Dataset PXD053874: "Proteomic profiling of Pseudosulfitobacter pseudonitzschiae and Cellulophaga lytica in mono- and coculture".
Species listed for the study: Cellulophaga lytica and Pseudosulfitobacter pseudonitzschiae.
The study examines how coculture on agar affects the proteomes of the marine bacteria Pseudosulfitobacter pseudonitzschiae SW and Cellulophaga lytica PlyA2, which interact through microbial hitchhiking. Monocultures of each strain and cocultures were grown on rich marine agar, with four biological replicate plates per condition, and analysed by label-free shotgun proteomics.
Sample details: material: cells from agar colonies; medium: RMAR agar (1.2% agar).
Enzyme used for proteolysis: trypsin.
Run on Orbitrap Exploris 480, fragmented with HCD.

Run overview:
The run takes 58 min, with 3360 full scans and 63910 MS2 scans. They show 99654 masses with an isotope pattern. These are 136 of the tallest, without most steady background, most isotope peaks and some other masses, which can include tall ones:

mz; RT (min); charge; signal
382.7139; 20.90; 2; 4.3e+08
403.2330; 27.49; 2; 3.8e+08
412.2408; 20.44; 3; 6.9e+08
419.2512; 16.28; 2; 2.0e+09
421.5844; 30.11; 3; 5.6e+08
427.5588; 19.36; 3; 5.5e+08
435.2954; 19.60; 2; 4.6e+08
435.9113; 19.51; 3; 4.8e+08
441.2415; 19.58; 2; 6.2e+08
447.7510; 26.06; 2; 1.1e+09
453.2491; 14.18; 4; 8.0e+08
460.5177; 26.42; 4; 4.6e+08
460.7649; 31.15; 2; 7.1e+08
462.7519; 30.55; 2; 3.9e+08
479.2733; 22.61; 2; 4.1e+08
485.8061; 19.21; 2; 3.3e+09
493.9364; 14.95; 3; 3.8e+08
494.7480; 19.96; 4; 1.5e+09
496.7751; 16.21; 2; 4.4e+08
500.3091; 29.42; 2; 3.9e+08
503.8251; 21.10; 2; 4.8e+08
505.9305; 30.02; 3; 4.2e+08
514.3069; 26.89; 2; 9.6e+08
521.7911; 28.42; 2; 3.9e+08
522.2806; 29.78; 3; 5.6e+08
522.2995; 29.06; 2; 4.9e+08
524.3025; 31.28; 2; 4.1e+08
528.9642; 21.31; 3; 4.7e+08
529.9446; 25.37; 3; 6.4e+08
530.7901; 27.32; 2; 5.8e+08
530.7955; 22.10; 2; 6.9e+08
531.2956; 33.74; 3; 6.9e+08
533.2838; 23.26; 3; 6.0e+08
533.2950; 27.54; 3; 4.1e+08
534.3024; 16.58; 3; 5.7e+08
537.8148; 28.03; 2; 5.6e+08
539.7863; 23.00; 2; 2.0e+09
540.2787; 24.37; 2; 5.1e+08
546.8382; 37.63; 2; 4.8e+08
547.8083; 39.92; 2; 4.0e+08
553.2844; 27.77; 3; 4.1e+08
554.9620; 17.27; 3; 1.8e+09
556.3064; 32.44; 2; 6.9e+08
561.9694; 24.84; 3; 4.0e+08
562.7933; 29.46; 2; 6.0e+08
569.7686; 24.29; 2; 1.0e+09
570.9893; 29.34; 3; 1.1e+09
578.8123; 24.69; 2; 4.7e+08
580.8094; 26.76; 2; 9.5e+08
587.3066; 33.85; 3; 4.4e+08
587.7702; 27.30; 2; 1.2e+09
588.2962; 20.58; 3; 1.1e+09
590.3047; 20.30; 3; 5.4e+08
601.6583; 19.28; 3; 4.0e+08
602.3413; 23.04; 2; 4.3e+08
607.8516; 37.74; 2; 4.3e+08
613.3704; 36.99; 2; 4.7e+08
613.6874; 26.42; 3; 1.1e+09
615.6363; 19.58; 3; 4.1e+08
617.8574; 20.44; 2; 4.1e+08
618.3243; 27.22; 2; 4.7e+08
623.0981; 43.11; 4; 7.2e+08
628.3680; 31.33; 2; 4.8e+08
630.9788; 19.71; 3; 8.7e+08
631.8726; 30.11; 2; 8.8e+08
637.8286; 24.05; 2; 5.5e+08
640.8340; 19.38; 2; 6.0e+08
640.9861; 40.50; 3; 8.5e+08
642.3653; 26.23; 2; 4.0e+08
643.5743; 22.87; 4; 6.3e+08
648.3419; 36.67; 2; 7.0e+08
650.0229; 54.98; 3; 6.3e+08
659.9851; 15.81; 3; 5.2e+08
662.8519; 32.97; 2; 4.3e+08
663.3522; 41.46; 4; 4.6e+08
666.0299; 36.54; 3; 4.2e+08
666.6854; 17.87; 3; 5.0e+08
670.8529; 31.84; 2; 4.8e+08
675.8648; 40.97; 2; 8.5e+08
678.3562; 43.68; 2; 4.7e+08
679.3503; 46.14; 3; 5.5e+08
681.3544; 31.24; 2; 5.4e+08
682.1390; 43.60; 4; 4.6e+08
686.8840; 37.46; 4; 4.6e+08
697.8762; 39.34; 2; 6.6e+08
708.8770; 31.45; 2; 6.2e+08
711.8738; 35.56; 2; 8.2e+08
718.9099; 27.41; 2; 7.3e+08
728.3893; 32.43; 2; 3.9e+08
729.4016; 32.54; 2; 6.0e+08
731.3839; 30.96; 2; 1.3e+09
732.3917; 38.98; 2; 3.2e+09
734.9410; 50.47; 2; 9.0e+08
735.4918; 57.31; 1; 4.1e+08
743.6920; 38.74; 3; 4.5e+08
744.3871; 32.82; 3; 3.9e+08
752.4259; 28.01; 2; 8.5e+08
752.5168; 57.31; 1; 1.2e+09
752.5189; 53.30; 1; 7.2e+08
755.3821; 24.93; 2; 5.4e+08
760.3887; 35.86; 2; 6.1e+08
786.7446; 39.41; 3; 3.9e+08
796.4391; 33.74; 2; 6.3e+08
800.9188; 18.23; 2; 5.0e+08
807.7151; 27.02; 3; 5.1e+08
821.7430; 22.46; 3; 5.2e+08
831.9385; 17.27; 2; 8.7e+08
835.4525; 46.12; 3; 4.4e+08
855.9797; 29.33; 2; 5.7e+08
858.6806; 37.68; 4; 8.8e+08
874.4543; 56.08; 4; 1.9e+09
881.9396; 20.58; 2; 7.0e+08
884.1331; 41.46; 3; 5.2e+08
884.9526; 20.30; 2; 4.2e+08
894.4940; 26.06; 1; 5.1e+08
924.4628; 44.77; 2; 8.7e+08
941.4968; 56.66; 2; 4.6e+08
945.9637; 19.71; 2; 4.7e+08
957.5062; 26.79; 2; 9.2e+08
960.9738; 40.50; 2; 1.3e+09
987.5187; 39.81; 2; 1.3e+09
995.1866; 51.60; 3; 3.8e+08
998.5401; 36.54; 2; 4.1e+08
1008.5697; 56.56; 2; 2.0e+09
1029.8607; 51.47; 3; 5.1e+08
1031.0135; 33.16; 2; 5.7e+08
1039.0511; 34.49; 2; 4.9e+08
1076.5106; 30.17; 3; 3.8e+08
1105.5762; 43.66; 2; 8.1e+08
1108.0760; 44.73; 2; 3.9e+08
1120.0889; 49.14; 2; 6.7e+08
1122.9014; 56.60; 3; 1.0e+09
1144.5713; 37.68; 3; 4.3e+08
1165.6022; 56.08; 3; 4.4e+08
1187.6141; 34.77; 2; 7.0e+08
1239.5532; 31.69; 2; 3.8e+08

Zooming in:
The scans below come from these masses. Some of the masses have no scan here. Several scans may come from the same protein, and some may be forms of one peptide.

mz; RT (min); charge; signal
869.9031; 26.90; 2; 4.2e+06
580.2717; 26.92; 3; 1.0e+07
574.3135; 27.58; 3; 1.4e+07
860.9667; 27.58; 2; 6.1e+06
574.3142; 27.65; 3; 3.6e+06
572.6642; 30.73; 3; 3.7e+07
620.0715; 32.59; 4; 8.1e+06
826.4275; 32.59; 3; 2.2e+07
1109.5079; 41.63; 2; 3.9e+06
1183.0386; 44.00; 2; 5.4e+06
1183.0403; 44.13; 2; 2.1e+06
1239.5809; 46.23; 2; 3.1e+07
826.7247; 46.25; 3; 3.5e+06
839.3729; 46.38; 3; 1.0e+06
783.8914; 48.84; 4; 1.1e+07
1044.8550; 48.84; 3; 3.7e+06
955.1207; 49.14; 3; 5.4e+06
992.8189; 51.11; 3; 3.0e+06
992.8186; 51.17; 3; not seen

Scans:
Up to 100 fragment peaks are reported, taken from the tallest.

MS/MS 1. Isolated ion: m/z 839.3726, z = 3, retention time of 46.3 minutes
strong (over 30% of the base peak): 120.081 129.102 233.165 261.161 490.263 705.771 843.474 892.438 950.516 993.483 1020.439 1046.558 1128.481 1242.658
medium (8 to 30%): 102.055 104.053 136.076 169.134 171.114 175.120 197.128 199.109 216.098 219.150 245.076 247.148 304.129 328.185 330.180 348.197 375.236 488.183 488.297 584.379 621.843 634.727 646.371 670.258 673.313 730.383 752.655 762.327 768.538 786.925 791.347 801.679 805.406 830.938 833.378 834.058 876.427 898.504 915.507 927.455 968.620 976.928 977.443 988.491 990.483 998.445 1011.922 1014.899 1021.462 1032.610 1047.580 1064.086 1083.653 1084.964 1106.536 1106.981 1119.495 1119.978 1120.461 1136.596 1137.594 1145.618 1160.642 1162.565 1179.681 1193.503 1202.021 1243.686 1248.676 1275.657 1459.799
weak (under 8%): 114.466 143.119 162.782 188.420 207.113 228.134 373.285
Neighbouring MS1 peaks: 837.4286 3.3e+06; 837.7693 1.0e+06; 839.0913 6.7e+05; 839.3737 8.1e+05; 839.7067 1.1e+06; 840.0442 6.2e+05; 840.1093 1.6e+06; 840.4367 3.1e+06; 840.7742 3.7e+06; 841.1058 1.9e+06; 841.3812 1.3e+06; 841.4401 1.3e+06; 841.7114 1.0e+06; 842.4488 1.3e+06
Peaks accounted for: y1 +R = 175.120, y3 +LS = 375.236, y4 +D = 490.263, y7 +SID = 805.406, y8 +S = 892.438, y9 +T = 993.483, y15(2+) = 833.378, y18(2+) +SEA = 976.928, y19(2+) +S = 1020.439, y20(2+) +E = 1084.964, y21(2+) +S = 1128.481, y21(3+) = 752.655, y22(2+) +F = 1202.021, y22(3+) = 801.679, b2 +LF = 261.161, b3 +S = 348.197, y19-NH3(2+) = 1011.922, y21-NH3(2+) = 1119.978, y22-NH3(2+) = 1193.503, b3-H2O = 330.180, b7-H2O = 762.327, a2 = 233.165, imm E = 102.055, imm F = 120.081, imm Y = 136.076
Peptide call: LFSESSEASYEAAITSSIDDLSR, carrying a calcium ion in place of two protons (+37.947 Da) at an undetermined site - 90%

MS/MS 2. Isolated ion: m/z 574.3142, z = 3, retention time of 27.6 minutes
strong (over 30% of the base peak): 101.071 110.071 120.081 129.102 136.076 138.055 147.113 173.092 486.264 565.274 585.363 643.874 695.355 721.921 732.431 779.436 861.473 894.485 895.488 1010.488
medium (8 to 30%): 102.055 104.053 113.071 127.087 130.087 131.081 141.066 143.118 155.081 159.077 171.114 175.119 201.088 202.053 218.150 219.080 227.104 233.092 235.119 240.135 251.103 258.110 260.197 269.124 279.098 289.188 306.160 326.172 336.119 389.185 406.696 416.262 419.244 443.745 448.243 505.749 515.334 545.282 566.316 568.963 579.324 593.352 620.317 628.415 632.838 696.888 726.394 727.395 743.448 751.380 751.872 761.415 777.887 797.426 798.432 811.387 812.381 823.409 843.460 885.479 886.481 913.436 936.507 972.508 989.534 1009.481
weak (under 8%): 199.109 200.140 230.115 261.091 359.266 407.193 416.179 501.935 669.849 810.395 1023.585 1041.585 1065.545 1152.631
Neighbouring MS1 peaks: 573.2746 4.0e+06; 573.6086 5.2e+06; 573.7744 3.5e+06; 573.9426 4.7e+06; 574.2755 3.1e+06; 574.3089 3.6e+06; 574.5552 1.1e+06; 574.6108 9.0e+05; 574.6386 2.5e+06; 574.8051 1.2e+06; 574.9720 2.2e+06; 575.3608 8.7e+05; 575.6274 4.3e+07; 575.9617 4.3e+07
Peaks accounted for: y1 +K = 147.113, y2 +A = 218.150, y3 +A = 289.188, y11(2+) = 593.352, y12(2+) +T = 643.874, y14(2+) +GV = 721.921, y15(2+) +D = 779.436, b2 +YD = 279.098, b3 +G = 336.119, y1-H2O = 129.102, y1-NH3 = 130.087, y2-H2O = 200.140, a2 = 251.103, imm E = 102.055, imm Y = 136.076
Peptide call: YDGVTASNRLEILAAK - 99%

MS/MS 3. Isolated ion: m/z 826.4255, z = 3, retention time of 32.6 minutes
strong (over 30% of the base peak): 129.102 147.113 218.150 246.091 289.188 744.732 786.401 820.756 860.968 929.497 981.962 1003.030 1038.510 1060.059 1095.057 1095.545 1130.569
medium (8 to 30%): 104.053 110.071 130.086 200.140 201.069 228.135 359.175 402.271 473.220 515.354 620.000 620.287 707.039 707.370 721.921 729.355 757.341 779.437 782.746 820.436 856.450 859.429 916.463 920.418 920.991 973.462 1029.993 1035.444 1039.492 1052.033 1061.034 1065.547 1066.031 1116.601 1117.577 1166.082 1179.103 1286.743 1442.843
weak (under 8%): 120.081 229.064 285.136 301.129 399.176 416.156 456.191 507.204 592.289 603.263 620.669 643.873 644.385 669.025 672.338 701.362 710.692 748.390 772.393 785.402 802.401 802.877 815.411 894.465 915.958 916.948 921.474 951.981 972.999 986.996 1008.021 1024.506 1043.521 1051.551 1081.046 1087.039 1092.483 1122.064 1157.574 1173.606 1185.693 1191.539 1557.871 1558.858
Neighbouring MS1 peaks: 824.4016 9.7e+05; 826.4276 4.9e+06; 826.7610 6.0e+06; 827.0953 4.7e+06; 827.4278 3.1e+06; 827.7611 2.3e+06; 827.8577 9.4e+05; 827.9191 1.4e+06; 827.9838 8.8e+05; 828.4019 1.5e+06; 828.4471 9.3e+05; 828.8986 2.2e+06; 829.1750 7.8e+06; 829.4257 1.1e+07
Against scan 2, the neutral mass is about 756.33 Da heavier. The peaks in common include scan 2's y1, y2, y3, y12(2+), y14(2+) and y15(2+). Moved by the same mass: that scan's b2 to 1035.444 (b8 here).
Peaks accounted for: y1 +K = 147.113, y2 +A = 218.150, y3 +A = 289.188, y4 +L = 402.271, y5 +I = 515.354, y6 +E = 644.385, y11 = 1185.693, y12 +T = 1286.743, y12(2+) = 643.873, y14 +GV = 1442.843, y14(2+) = 721.921, y15 +D = 1557.871, y15(2+) = 779.437, y16(2+) +Y = 860.968, y17(2+) +H = 929.497, y18(2+) +F = 1003.030, y19(2+) +N = 1060.059, y19(3+) = 707.039, y20(2+) +I = 1116.601, y20(3+) = 744.732, y21(2+) +N = 1173.606, y21(3+) = 782.746, b2 +MN = 246.091, b3 +I = 359.175, b4 +N = 473.220, b5 +F = 620.287, b6 +H = 757.341, b7 +Y = 920.418, b8 +D = 1035.444, b10 +GV = 1191.539, b17(2+) = 981.962, b18(2+) +I = 1038.510, b19(2+) +L = 1095.057, b20(2+) +A = 1130.569, b21(2+) +A = 1166.082, y1-H2O = 129.102, y1-NH3 = 130.086, y2-H2O = 200.140, y17-NH3(2+) = 920.991, y19-NH3(2+) = 1051.551, b2-NH3 = 229.064, b4-NH3 = 456.191, b5-NH3 = 603.263, b17-NH3(2+) = 973.462, b18-NH3(2+) = 1029.993, b20-NH3(2+) = 1122.064, b21-NH3(2+) = 1157.574, a5 = 592.289, a6 = 729.355, p-H2O(3+) = 820.436, p-NH3(3+) = 820.756, int. NI = 228.135, int. FH = 285.136, int. HY = 301.129, int. NFH = 399.176, int. HYD = 416.156, imm M = 104.053, imm H = 110.071, imm F = 120.081, y19(3+) M+1 = 707.370
Peptide call: MNINFHYDGVTASNRLEILAAK - 99%

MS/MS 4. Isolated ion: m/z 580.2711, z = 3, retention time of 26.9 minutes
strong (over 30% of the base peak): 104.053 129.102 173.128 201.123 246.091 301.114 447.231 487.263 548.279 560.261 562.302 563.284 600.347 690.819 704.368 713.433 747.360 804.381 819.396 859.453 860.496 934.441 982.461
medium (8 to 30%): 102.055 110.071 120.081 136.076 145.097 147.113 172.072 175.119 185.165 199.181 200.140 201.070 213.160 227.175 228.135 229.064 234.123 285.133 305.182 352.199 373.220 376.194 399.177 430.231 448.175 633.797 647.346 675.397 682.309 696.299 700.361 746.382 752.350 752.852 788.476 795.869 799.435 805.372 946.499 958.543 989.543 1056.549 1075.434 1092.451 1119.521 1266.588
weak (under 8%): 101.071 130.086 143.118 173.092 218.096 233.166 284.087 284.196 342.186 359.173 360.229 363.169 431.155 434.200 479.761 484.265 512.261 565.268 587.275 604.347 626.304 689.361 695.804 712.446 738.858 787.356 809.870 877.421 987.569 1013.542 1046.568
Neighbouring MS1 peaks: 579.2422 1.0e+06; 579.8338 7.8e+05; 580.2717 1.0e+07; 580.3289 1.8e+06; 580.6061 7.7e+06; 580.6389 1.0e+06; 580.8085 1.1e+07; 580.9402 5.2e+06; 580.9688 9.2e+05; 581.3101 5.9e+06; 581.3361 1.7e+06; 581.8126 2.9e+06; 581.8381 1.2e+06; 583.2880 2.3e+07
Against scan 3, the neutral mass is about 738.46 Da lighter. Shared peaks include that scan's b2 and b3. Shifted by that mass, divided by the ion's charge: that scan's y11 to 447.231 (y4 here), y12 to 548.279 (y5 here), y14 to 704.368 (y7 here), y15 to 819.396 (y8 here), y17(2+) to 560.261 (y10(2+) here).
Peaks accounted for: y1 +R = 175.119, y3 +SN = 376.194, y4 +A = 447.231, y5 +T = 548.279, y6 +V = 647.346, y7 +G = 704.368, y8 +D = 819.396, y9 +Y = 982.461, y10 +H = 1119.521, y10(2+) = 560.261, y11 +F = 1266.588, y11(2+) = 633.797, y12(2+) +N = 690.819, y13(2+) +I = 747.360, y14(2+) +N = 804.381, b2 +MN = 246.091, b3 +I = 359.173, b9 = 1092.451, b12(2+) +VTA = 682.309, y14-NH3(2+) = 795.869, b2-NH3 = 229.064, b9-NH3 = 1075.434, a2 = 218.096, int. TA-CO = 145.097, int. TA = 173.092, int. VT-CO = 173.128, int. NI-CO = 200.140, int. VT = 201.123, int. NI = 228.135, int. FH = 285.133, int. NFH = 399.177, int. INFH = 512.261, imm M = 104.053, imm H = 110.071, imm F = 120.081, imm Y = 136.076
Peptide call: MNINFHYDGVTASNR - 99%
Further peaks fit a co-eluting peptide: IIGMGGALDSAR, 2+, precursor 580.81. Ions: b2 = 227.175, b3 = 284.196, y7 = 689.361, y8 = 746.382, y9 = 877.421, y10 = 934.441

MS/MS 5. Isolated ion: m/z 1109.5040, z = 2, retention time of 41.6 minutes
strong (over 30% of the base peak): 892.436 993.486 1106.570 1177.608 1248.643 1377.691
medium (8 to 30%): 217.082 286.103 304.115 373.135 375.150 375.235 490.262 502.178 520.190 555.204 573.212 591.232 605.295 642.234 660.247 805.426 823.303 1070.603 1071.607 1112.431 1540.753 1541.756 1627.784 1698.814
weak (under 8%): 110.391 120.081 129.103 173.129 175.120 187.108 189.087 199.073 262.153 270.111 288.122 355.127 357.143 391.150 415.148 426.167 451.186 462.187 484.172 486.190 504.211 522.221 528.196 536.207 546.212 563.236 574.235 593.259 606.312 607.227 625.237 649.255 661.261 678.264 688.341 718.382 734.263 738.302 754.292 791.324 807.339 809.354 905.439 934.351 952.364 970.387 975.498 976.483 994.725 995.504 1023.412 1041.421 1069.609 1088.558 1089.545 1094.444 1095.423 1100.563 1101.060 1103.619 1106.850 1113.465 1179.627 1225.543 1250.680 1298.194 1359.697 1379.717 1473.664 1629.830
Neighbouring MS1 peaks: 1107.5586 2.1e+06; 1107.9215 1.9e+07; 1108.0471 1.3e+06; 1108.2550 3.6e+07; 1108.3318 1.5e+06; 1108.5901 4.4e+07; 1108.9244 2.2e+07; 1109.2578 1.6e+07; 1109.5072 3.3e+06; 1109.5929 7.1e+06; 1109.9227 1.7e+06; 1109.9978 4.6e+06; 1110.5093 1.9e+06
Compared with scan 1, the neutral mass is about 298.10 Da lighter. The peaks in common include scan 1's y1, y3, y4, y8 and y9.
Peaks accounted for: y1 +R = 175.120, y2 +S = 262.153, y3 +L = 375.235, y4 +D = 490.262, y5 +D = 605.295, y6 +I = 718.382, y8 +SS = 892.436, y9 +T = 993.486, y10 +I = 1106.570, y11 +A = 1177.608, y12 +A = 1248.643, y13 +E = 1377.691, y14 +Y = 1540.753, y15 +S = 1627.784, y16 +A = 1698.814, b2 +SE = 217.082, b3 +S = 304.115, b4 +S = 391.150, b5 +E = 520.190, b6 +A = 591.232, b7 +S = 678.264, b10 +YEA = 1041.421, b11 +A = 1112.431, b12 +I = 1225.543, y10-H2O = 1088.558, y10-NH3 = 1089.545, y13-H2O = 1359.697, y17-H2O(2+) = 905.439, b2-H2O = 199.073, b3-H2O = 286.103, b4-H2O = 373.135, b5-H2O = 502.178, b6-H2O = 573.212, b7-H2O = 660.247, b8-H2O = 823.303, b9-H2O = 952.364, b11-H2O = 1094.444, a2 = 189.087, a6 = 563.236, int. SEA-H2O = 270.111, int. SEA = 288.122, int. SSEA = 375.150, int. EASY = 451.186, y14 M+1 = 1541.756
Peptide call: SESSEASYEAAITSSIDDLSR - 99%

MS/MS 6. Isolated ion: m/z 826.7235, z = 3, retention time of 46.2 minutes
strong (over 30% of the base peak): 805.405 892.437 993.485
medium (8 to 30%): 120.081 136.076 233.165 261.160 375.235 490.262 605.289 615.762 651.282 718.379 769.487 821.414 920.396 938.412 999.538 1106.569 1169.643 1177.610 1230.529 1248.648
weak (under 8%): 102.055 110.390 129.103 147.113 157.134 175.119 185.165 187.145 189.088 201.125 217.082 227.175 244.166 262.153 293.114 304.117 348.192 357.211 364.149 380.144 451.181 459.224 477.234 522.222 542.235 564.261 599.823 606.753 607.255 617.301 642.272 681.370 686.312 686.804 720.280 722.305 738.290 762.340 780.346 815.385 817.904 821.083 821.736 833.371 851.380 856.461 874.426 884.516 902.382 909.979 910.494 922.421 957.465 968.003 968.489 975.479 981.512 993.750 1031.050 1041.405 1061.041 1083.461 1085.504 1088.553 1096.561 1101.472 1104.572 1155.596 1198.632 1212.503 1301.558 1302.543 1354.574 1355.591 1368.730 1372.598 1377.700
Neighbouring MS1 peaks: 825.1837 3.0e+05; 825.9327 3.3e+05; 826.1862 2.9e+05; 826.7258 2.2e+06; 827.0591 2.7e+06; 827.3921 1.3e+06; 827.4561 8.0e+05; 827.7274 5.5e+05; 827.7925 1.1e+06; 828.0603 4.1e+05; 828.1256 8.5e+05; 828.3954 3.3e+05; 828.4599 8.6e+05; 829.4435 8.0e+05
Against scan 1, this peptide measures about 37.95 Da lighter. The peaks in common include scan 1's b2, b3, y1, y3, y4, y7, y8 and y9.
Peaks accounted for: y1 +R = 175.119, y2 +S = 262.153, y3 +L = 375.235, y4 +D = 490.262, y5 +D = 605.289, y6 +I = 718.379, y7 +S = 805.405, y8 +S = 892.437, y9 +T = 993.485, y10 +I = 1106.569, y11 +A = 1177.610, y12 +A = 1248.648, y13 +E = 1377.700, b2 +LF = 261.160, b3 +S = 348.192, b4 +E = 477.234, b5 +S = 564.261, b7 +SE = 780.346, b8 +A = 851.380, b9 +S = 938.412, b10 +Y = 1101.472, b11 +E = 1230.529, b12 +A = 1301.558, b13 +A = 1372.598, y8-H2O = 874.426, y9-H2O = 975.479, y10-H2O = 1088.553, b4-H2O = 459.224, b7-H2O = 762.340, b8-H2O = 833.371, b9-H2O = 920.396, b10-H2O = 1083.461, b11-H2O = 1212.503, b13-H2O = 1354.574, a2 = 233.165, int. TS = 189.088, int. SI = 201.125, int. SE = 217.082, int. YE = 293.114, int. SES = 304.117, int. AAIT = 357.211, int. FSE = 364.149, int. SYE = 380.144, int. FSES = 451.181, imm E = 102.055, imm F = 120.081, imm Y = 136.076
Peptide call: LFSESSEASYEAAITSSIDDLSR - 99%

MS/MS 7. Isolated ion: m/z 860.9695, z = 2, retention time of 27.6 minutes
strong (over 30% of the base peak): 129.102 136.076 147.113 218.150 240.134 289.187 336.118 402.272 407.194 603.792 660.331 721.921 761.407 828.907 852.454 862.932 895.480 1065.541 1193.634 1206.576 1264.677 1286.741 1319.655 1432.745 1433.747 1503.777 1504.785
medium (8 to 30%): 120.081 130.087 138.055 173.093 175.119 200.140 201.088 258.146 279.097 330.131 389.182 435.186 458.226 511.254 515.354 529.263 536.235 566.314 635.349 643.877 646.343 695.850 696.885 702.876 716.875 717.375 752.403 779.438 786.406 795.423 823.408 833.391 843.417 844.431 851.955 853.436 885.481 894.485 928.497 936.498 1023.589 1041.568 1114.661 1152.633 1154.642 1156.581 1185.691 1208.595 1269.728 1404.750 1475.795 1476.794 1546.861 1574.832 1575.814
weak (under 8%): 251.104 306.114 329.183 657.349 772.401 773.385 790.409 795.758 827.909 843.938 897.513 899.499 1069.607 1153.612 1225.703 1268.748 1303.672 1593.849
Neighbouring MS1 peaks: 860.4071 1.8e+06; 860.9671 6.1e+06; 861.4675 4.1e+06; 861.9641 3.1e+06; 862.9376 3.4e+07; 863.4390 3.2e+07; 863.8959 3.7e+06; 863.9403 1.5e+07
The same neutral mass as scan 2, in a different charge state and at about the same time. Shared peaks include scan 2's b2, b3, y1, y2, y3, y12(2+), y14(2+) and y15(2+).
Peaks accounted for: y1 +K = 147.113, y2 +A = 218.150, y3 +A = 289.187, y4 +L = 402.272, y5 +I = 515.354, y10 = 1114.661, y11 +A = 1185.691, y12 +T = 1286.741, y12(2+) = 643.877, y14(2+) +GV = 721.921, y15(2+) +D = 779.438, b2 +YD = 279.097, b3 +G = 336.118, b4 +V = 435.186, b5 +T = 536.235, b11 = 1206.576, b11(2+) = 603.792, b12 +I = 1319.655, b12(2+) = 660.331, b13 +L = 1432.745, b13(2+) = 716.875, b14 +A = 1503.777, b14(2+) = 752.403, b15 +A = 1574.832, y1-H2O = 129.102, y1-NH3 = 130.087, y2-H2O = 200.140, y12-H2O = 1268.748, y12-NH3 = 1269.728, a2 = 251.104, a4 = 407.194, a13 = 1404.750, a14 = 1475.795, p-H2O(2+) = 851.955, p-NH3(2+) = 852.454, int. TA = 173.093, int. GVT-H2O = 240.134, int. GVT = 258.146, int. GVTA = 329.183, imm Y = 136.076, b13(2+) M+1 = 717.375, b13 M+1 = 1433.747, a14 M+1 = 1476.794, b14 M+1 = 1504.785
Peptide call: YDGVTASNRLEILAAK - 99%

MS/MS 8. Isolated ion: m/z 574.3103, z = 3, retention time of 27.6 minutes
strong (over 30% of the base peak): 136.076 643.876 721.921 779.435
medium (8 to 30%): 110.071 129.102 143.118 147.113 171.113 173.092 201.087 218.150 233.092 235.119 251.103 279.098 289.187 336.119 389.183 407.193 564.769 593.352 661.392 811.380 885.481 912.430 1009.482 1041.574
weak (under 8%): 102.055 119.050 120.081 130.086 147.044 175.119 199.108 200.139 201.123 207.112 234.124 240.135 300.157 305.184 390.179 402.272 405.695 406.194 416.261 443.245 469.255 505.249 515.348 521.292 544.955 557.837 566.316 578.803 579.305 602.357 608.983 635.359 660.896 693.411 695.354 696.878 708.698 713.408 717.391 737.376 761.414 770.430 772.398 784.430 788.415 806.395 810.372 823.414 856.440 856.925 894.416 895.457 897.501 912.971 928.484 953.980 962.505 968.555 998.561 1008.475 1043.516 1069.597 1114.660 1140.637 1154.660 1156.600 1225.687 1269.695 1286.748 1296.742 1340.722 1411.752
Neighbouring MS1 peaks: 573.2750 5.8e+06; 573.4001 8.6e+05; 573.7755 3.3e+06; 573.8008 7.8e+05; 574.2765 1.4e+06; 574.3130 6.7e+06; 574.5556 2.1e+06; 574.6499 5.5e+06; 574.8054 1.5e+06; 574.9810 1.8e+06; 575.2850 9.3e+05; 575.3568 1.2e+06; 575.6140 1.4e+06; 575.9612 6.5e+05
The same precursor as scan 2 and at about the same time. Shared peaks include that scan's b3, y1, y2, y3, y11(2+), y12(2+), y14(2+) and y15(2+).
Peaks accounted for: y1 +K = 147.113, y2 +A = 218.150, y3 +A = 289.187, y4 +L = 402.272, y10 = 1114.660, y10(2+) = 557.837, y11(2+) +A = 593.352, y12 +T = 1286.748, y12(2+) = 643.876, y13(2+) +V = 693.411, y14(2+) +G = 721.921, y15(2+) +D = 779.435, b2 +YD = 279.098, b3 +G = 336.119, y1-H2O = 129.102, y1-NH3 = 130.086, y2-H2O = 200.139, y2-NH3 = 201.123, y12-NH3(2+) = 635.359, y14-NH3(2+) = 713.408, y15-H2O(2+) = 770.430, a2 = 251.103, int. TA = 173.092, imm E = 102.055, imm Y = 136.076
Peptide call: YDGVTASNRLEILAAK - 90%

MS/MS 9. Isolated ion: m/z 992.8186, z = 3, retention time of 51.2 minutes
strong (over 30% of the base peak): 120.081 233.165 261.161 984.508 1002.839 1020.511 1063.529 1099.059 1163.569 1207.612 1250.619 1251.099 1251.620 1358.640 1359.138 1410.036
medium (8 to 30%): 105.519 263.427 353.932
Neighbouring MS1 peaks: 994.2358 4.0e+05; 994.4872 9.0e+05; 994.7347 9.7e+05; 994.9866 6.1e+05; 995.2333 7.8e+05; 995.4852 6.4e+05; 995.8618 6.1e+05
Compared with scan 1, this peptide measures about 460.34 Da heavier. The peaks in common include scan 1's b2. Shifted by that mass, divided by the ion's charge: scan 1's y15(2+) to 1063.529 (y19(2+) here), y19(2+) to 1250.619 (y23(2+) here), y21(2+) to 1358.640 (y25(2+) here).
Peaks accounted for: y19(2+) = 1063.529, y20(2+) +A = 1099.059, y21(2+) +E = 1163.569, y23(2+) +SS = 1250.619, y25(2+) +SE = 1358.640, b2 +LF = 261.161, a2 = 233.165, imm F = 120.081, y25(2+) M+1 = 1359.138
Peptide call: LFSESSEASYEAAITSSIDDLSRQLEK - 60%

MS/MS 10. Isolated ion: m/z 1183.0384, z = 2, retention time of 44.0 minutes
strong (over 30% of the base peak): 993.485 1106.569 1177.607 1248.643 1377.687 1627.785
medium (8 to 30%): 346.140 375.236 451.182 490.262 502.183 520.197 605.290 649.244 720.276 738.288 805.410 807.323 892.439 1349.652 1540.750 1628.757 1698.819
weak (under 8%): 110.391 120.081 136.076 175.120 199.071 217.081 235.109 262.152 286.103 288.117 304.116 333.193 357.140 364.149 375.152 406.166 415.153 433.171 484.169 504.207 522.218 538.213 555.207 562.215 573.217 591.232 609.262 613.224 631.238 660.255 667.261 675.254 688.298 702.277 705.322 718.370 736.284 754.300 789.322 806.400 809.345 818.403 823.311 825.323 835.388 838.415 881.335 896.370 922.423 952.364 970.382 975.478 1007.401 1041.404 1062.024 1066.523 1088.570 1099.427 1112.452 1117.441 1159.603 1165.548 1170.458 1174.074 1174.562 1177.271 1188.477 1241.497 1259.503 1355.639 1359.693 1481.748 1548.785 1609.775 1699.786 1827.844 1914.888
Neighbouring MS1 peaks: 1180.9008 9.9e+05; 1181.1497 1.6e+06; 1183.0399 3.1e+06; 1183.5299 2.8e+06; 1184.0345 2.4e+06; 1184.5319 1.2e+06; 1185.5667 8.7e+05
Compared with scan 6, this peptide measures about 113.09 Da lighter. The peaks in common include scan 6's y6, y7, y8, y9, y10, y11, y12 and y13. Shifted by that mass: that scan's b3 to 235.109 (b2 here), b4 to 364.149 (b3 here), b5 to 451.182 (b4 here), b7 to 667.261 (b6 here), b8 to 738.288 (b7 here).
Peaks accounted for: y1 +R = 175.120, y2 +S = 262.152, y3 +L = 375.236, y4 +D = 490.262, y5 +D = 605.290, y6 +I = 718.370, y7 +S = 805.410, y8 +S = 892.439, y9 +T = 993.485, y10 +I = 1106.569, y11 +A = 1177.607, y12 +A = 1248.643, y13 +E = 1377.687, y14 +Y = 1540.750, y15 +S = 1627.785, y16 +A = 1698.819, y17 +E = 1827.844, y18 +S = 1914.888, b2 +FS = 235.109, b3 +E = 364.149, b4 +S = 451.182, b5 +S = 538.213, b6 +E = 667.261, b7 +A = 738.288, b8 +S = 825.323, b10 +YE = 1117.441, b11 +A = 1188.477, b12 +A = 1259.503, y9-H2O = 975.478, y10-H2O = 1088.570, y11-H2O = 1159.603, y13-H2O = 1359.693, y15-H2O = 1609.775, b3-H2O = 346.140, b4-H2O = 433.171, b5-H2O = 520.197, b6-H2O = 649.244, b7-H2O = 720.276, b8-H2O = 807.323, b9-H2O = 970.382, b10-H2O = 1099.427, b11-H2O = 1170.458, b12-H2O = 1241.497, int. SE-H2O = 199.071, int. SE = 217.081, int. SES-H2O = 286.103, int. SEA = 288.117, int. SES = 304.116, int. SSEA = 375.152, imm F = 120.081, imm Y = 136.076
Peptide call: FSESSEASYEAAITSSIDDLSR - 99%

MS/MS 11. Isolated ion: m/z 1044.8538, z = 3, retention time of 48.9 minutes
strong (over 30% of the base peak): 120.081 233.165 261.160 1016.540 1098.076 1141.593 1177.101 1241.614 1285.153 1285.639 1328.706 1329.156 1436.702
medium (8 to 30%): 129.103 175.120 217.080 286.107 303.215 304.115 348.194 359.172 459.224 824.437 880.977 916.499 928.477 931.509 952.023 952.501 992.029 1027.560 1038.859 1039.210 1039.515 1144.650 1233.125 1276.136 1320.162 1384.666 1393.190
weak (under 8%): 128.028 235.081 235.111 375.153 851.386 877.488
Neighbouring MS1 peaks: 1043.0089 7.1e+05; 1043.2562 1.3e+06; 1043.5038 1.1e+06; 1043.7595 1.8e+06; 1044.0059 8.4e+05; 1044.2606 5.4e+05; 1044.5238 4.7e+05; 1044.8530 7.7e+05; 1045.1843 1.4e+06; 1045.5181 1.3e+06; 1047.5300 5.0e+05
Relative to scan 6, the neutral mass is about 654.39 Da heavier. Shared peaks include scan 6's b2, b3, b8 and y1. Moved by the same mass: that scan's y4 to 1144.650 (y9 here).
Peaks accounted for: y1 +R = 175.120, y2 +K = 303.215, y9 = 1144.650, y14(2+) = 824.437, y15(2+) +I = 880.977, y16(2+) +A = 916.499, y17(2+) +A = 952.023, y18(2+) +E = 1016.540, y19(2+) +Y = 1098.076, y20(2+) +S = 1141.593, y21(2+) +A = 1177.101, y22(2+) +E = 1241.614, y23(2+) +S = 1285.153, y25(2+) +ES = 1393.190, y26(2+) +S = 1436.702, b2 +LF = 261.160, b3 +S = 348.194, b8 = 851.386, y22-NH3(2+) = 1233.125, y23-H2O(2+) = 1276.136, y24-NH3(2+) = 1320.162, y25-NH3(2+) = 1384.666, b4-H2O = 459.224, a2 = 233.165, p-H2O(3+) = 1038.859, int. FS = 235.111, int. SES-H2O = 286.107, int. SES = 304.115, int. SSEA = 375.153, imm F = 120.081
Peptide call: LFSESSEASYEAAITSSIDDLSRQLEKR - 99%

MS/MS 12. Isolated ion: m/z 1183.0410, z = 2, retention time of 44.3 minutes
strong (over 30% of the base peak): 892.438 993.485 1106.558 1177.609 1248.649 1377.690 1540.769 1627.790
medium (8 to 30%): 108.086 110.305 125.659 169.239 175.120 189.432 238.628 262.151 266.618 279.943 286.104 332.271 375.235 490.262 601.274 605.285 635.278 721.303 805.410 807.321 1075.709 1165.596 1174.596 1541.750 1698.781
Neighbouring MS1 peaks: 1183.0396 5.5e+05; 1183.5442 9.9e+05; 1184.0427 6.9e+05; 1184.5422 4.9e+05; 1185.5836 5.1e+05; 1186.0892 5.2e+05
Same precursor as scan 10 and at about the same time. The peaks in common include that scan's y8, y9, y10, y11, y12, y13, y14 and y15.
Peaks accounted for: y1 +R = 175.120, y2 +S = 262.151, y3 +L = 375.235, y4 +D = 490.262, y5 +D = 605.285, y7 +SI = 805.410, y8 +S = 892.438, y9 +T = 993.485, y10 +I = 1106.558, y11 +A = 1177.609, y12 +A = 1248.649, y13 +E = 1377.690, y14 +Y = 1540.769, y15 +S = 1627.790, b8-H2O = 807.321
Peptide call: FSESSEASYEAAITSSIDDLSR - 99%

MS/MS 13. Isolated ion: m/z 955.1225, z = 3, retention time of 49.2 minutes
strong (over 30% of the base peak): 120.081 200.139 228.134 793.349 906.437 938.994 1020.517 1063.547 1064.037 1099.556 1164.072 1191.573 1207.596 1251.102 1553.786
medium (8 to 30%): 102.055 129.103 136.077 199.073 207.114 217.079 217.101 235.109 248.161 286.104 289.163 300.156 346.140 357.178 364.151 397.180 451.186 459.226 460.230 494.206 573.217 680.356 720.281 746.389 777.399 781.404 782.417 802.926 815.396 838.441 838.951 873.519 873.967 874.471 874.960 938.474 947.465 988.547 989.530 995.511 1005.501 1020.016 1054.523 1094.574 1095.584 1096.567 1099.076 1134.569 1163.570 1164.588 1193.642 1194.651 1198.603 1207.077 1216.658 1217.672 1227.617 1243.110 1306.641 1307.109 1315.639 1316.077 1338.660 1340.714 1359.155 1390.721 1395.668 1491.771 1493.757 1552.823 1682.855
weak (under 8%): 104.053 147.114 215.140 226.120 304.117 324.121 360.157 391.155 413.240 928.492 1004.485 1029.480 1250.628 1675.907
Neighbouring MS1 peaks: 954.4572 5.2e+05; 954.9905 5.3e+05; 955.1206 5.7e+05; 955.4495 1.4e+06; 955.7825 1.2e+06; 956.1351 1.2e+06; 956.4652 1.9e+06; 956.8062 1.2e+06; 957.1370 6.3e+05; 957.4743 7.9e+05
Relative to scan 12, the neutral mass is about 498.28 Da heavier. Shifted by that mass: that scan's y3 to 873.519 (y7 here), y4 to 988.547 (y8 here), y8 to 1390.721 (y12 here), y9 to 1491.771 (y13 here), y11 to 1675.907 (y15 here).
Peaks accounted for: y1 +K = 147.114, y7 = 873.519, y8 +D = 988.547, y10 +ID = 1216.658, y12 +SS = 1390.721, y13 +T = 1491.771, y13(2+) = 746.389, y14(2+) +I = 802.926, y15 +A = 1675.907, y15(2+) = 838.441, y16(2+) +A = 873.967, y17(2+) +E = 938.474, y18(2+) +Y = 1020.016, y19(2+) +S = 1063.547, y21(2+) +EA = 1163.570, y22(2+) +S = 1207.077, y23(2+) +S = 1250.628, b2 +FS = 235.109, b3 +E = 364.151, b4 +S = 451.186, y1-H2O = 129.103, y19-H2O(2+) = 1054.523, b2-H2O = 217.101, b3-H2O = 346.140, b7-H2O = 720.281, a2 = 207.114, int. SES-H2O = 286.104, int. SES = 304.117, imm E = 102.055, imm F = 120.081, imm Y = 136.077, y15(2+) M+1 = 838.951, y16(2+) M+1 = 874.471, y18(2+) M+1 = 1020.517
Peptide call: FSESSEASYEAAITSSIDDLSRQLEK - 99%

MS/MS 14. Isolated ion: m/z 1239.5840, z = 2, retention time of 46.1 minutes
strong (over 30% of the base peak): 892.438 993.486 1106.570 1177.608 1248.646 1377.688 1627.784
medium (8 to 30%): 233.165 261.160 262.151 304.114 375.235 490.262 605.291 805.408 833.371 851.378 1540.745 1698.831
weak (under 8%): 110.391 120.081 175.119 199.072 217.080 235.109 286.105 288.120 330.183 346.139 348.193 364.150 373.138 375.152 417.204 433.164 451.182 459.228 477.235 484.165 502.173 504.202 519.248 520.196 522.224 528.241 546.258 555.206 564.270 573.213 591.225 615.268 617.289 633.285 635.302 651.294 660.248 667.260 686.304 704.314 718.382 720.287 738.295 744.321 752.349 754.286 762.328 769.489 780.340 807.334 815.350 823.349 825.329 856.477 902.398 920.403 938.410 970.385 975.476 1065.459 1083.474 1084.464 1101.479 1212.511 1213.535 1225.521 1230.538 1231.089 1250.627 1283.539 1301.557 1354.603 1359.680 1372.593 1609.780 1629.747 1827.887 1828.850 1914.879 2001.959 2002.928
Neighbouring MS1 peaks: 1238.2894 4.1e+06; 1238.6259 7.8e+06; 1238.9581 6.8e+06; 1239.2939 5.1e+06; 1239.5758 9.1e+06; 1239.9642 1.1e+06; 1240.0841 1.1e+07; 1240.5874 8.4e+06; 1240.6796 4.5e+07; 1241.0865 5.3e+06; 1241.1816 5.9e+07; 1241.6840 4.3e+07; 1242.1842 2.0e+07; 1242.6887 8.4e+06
Same neutral mass as scan 6, in a different charge state and at about the same time. Recurring here: that scan's y6, y7, y8, y9, y10, y11, y12 and y13.
Peaks accounted for: y1 +R = 175.119, y2 +S = 262.151, y3 +L = 375.235, y4 +D = 490.262, y5 +D = 605.291, y6 +I = 718.382, y7 +S = 805.408, y8 +S = 892.438, y9 +T = 993.486, y10 +I = 1106.570, y11 +A = 1177.608, y12 +A = 1248.646, y13 +E = 1377.688, y14 +Y = 1540.745, y15 +S = 1627.784, y16 +A = 1698.831, y18 +SE = 1914.879, b2 +LF = 261.160, b3 +S = 348.193, b4 +E = 477.235, b5 +S = 564.270, b6 +S = 651.294, b7 +E = 780.340, b8 +A = 851.378, b9 +S = 938.410, b10 +Y = 1101.479, b12 +EA = 1301.557, b13 +A = 1372.593, y9-H2O = 975.476, y13-H2O = 1359.680, y15-H2O = 1609.780, b3-H2O = 330.183, b4-H2O = 459.228, b5-H2O = 546.258, b6-H2O = 633.285, b7-H2O = 762.328, b8-H2O = 833.371, b9-H2O = 920.403, b10-H2O = 1083.474, b11-H2O = 1212.511, b12-H2O = 1283.539, a2 = 233.165, a7 = 752.349, int. SE-H2O = 199.072, int. SE = 217.080, int. FS = 235.109, int. SES-H2O = 286.105, int. SEA = 288.120, int. SES = 304.114, int. FSE-H2O = 346.139, int. FSE = 364.150, int. SSEA = 375.152, int. FSES = 451.182, imm F = 120.081
Peptide call: LFSESSEASYEAAITSSIDDLSR - 99%

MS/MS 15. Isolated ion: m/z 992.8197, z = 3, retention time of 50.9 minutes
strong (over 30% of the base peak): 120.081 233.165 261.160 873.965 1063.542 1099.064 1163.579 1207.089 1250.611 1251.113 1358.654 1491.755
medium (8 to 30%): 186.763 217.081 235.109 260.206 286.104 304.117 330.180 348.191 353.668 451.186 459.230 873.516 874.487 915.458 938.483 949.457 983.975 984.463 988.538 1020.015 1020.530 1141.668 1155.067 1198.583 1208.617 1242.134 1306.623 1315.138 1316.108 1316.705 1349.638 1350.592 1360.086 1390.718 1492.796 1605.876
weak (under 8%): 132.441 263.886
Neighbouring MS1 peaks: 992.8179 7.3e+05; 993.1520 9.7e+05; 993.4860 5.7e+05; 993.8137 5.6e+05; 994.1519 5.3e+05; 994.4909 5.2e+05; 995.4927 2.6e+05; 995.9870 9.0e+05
Relative to scan 13, this peptide measures about 113.09 Da heavier. The peaks in common include that scan's y13, y16(2+), y17(2+), y18(2+), y19(2+), y21(2+), y22(2+) and y23(2+). Shifted by that mass: that scan's b2 to 348.191 (b3 here).
Peaks accounted for: y7 = 873.516, y8 +D = 988.538, y12 = 1390.718, y13 +T = 1491.755, y16(2+) +AAI = 873.965, y17(2+) +E = 938.483, y18(2+) +Y = 1020.015, y19(2+) +S = 1063.542, y20(2+) +A = 1099.064, y21(2+) +E = 1163.579, y22(2+) +S = 1207.089, y23(2+) +S = 1250.611, y24(2+) +E = 1315.138, y25(2+) +S = 1358.654, b2 +LF = 261.160, b3 +S = 348.191, y21-NH3(2+) = 1155.067, y22-NH3(2+) = 1198.583, y24-NH3(2+) = 1306.623, y25-H2O(2+) = 1349.638, b3-H2O = 330.180, b4-H2O = 459.230, a2 = 233.165, int. SE = 217.081, int. FS = 235.109, int. FSES = 451.186, imm F = 120.081, y23(2+) M+1 = 1251.113
Peptide call: LFSESSEASYEAAITSSIDDLSRQLEK - 99%

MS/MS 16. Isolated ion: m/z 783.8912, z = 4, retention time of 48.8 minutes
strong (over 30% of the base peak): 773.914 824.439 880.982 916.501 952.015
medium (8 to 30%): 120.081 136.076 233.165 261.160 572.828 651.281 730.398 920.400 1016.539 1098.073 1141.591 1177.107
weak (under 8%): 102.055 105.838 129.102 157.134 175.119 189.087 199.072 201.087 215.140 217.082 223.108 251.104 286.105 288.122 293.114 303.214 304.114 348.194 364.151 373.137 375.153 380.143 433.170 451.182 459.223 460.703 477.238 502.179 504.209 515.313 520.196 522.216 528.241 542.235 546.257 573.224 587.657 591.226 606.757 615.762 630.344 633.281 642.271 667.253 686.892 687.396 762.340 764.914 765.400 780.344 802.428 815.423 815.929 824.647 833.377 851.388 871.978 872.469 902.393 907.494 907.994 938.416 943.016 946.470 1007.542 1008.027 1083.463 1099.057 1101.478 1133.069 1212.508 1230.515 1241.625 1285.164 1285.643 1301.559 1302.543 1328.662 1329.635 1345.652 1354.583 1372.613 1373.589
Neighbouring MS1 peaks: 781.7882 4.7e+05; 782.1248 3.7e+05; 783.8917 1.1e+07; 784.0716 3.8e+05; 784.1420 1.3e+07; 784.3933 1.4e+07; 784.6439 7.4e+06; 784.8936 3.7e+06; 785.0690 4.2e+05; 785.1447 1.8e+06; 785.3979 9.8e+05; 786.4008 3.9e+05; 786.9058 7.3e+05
Same neutral mass as scan 11, in a different charge state and at about the same time. Shared peaks include that scan's y15(2+), y16(2+), y17(2+), y18(2+), y19(2+), y20(2+), y21(2+) and y22(2+).
Peaks accounted for: y1 +R = 175.119, y2 +K = 303.214, y8(2+) = 515.313, y9(2+) +D = 572.828, y10(2+) +D = 630.344, y11(2+) +I = 686.892, y12(2+) +S = 730.398, y13(2+) +S = 773.914, y14(2+) +T = 824.439, y15(2+) +I = 880.982, y15(3+) = 587.657, y16(2+) +A = 916.501, y17(2+) +A = 952.015, y18(2+) +E = 1016.539, y19(2+) +Y = 1098.073, y20(2+) +S = 1141.591, y21(2+) +A = 1177.107, y22(2+) +E = 1241.625, y24(2+) +SS = 1328.662, b2 +LF = 261.160, b3 +S = 348.194, b4 +E = 477.238, b7 +SSE = 780.344, b8 +A = 851.388, b9 +S = 938.416, b10 +Y = 1101.478, b11 +E = 1230.515, b12 +A = 1301.559, b13 +A = 1372.613, y13-H2O(2+) = 764.914, y13-NH3(2+) = 765.400, y14-NH3(2+) = 815.929, y15-H2O(2+) = 871.978, y15-NH3(2+) = 872.469, y16-H2O(2+) = 907.494, y16-NH3(2+) = 907.994, y17-H2O(2+) = 943.016, y18-H2O(2+) = 1007.542, y18-NH3(2+) = 1008.027, y20-NH3(2+) = 1133.069, b4-H2O = 459.223, b5-H2O = 546.257, b7-H2O = 762.340, b8-H2O = 833.377, b9-H2O = 920.400, b10-H2O = 1083.463, b11-H2O = 1212.508, b13-H2O = 1354.583, a2 = 233.165, int. TS = 189.087, int. SE-H2O = 199.072, int. EA = 201.087, int. IT = 215.140, int. SE = 217.082, int. SY-CO = 223.108, int. SY = 251.104, int. SES-H2O = 286.105, int. SEA = 288.122, int. YE = 293.114, int. SES = 304.114, int. FSE = 364.151, int. SSEA = 375.153, int. FSES = 451.182, imm E = 102.055, imm F = 120.081, imm Y = 136.076, y11(2+) M+1 = 687.396
Peptide call: LFSESSEASYEAAITSSIDDLSRQLEKR - 99%

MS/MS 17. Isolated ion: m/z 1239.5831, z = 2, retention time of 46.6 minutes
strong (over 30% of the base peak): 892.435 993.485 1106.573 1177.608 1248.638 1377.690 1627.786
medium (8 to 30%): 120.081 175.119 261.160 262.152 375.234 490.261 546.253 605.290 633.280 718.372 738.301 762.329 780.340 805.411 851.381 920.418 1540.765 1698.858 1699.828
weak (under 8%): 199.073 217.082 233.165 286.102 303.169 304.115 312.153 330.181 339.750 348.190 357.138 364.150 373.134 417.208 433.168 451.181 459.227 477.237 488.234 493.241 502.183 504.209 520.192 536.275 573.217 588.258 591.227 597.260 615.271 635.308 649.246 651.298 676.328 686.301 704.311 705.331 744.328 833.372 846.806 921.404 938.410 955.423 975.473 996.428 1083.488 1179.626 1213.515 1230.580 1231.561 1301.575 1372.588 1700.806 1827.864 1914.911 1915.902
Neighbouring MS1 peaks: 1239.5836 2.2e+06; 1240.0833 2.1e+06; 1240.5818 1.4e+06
Same precursor as scan 14. The peaks in common include scan 14's y9, y10, y11, y12, y13, y14, y15 and y18.
Peaks accounted for: y1 +R = 175.119, y2 +S = 262.152, y3 +L = 375.234, y4 +D = 490.261, y5 +D = 605.290, y6 +I = 718.372, y7 +S = 805.411, y8 +S = 892.435, y9 +T = 993.485, y10 +I = 1106.573, y11 +A = 1177.608, y12 +A = 1248.638, y13 +E = 1377.690, y14 +Y = 1540.765, y15 +S = 1627.786, y17 +EA = 1827.864, y18 +S = 1914.911, b2 +LF = 261.160, b3 +S = 348.190, b4 +E = 477.237, b6 +SS = 651.298, b7 +E = 780.340, b8 +A = 851.381, b9 +S = 938.410, b12 +YEA = 1301.575, b13 +A = 1372.588, y5-NH3 = 588.258, y9-H2O = 975.473, b3-H2O = 330.181, b4-H2O = 459.227, b5-H2O = 546.253, b6-H2O = 633.280, b7-H2O = 762.329, b8-H2O = 833.372, a2 = 233.165, p-H2O(2+) = 1230.580, int. SE-H2O = 199.073, int. SE = 217.082, int. SES-H2O = 286.102, int. SES = 304.115, int. FSE = 364.150, int. FSES = 451.181, imm F = 120.081, y18 M+1 = 1915.902
Peptide call: LFSESSEASYEAAITSSIDDLSR - 99%

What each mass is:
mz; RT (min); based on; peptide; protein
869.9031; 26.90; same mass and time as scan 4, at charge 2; MNINFHYDGVTASNR; Ribosomal subunit interface protein (F0RC74)
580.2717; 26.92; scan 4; MNINFHYDGVTASNR; Ribosomal subunit interface protein (F0RC74)
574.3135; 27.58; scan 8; YDGVTASNRLEILAAK; Ribosomal subunit interface protein (F0RC74)
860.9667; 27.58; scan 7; YDGVTASNRLEILAAK; Ribosomal subunit interface protein (F0RC74)
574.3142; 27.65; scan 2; YDGVTASNRLEILAAK; Ribosomal subunit interface protein (F0RC74)
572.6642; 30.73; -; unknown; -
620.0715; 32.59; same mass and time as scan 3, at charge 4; MNINFHYDGVTASNRLEILAAK; Ribosomal subunit interface protein (F0RC74)
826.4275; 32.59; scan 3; MNINFHYDGVTASNRLEILAAK; Ribosomal subunit interface protein (F0RC74)
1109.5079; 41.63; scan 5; SESSEASYEAAITSSIDDLSR; Ribosomal subunit interface protein (F0RC74)
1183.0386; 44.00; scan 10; FSESSEASYEAAITSSIDDLSR; Ribosomal subunit interface protein (F0RC74)
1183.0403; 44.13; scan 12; FSESSEASYEAAITSSIDDLSR; Ribosomal subunit interface protein (F0RC74)
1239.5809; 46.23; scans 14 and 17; LFSESSEASYEAAITSSIDDLSR; Ribosomal subunit interface protein (F0RC74)
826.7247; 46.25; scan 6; LFSESSEASYEAAITSSIDDLSR; Ribosomal subunit interface protein (F0RC74)
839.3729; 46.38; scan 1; LFSESSEASYEAAITSSIDDLSR plus a calcium ion in place of two protons (+37.947 Da), site not determined; Ribosomal subunit interface protein (F0RC74)
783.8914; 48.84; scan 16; LFSESSEASYEAAITSSIDDLSRQLEKR; Ribosomal subunit interface protein (F0RC74)
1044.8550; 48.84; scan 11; LFSESSEASYEAAITSSIDDLSRQLEKR; Ribosomal subunit interface protein (F0RC74)
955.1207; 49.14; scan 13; FSESSEASYEAAITSSIDDLSRQLEK; Ribosomal subunit interface protein (F0RC74)
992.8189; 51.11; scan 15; LFSESSEASYEAAITSSIDDLSRQLEK; Ribosomal subunit interface protein (F0RC74)
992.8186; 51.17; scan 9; LFSESSEASYEAAITSSIDDLSRQLEK (uncertain); Ribosomal subunit interface protein (F0RC74), if the peptide is right

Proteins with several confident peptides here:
- Scans 1, 2, 3, 4, 5, 6, 7, 8, 10, 11, 12, 13, 14, 15, 16 and 17: 9 peptides of Ribosomal subunit interface protein (Celly_2921, F0RC74). These scans cover residues 1-22 and 66-93 of its 100 residues. Scan 9 may belong here too.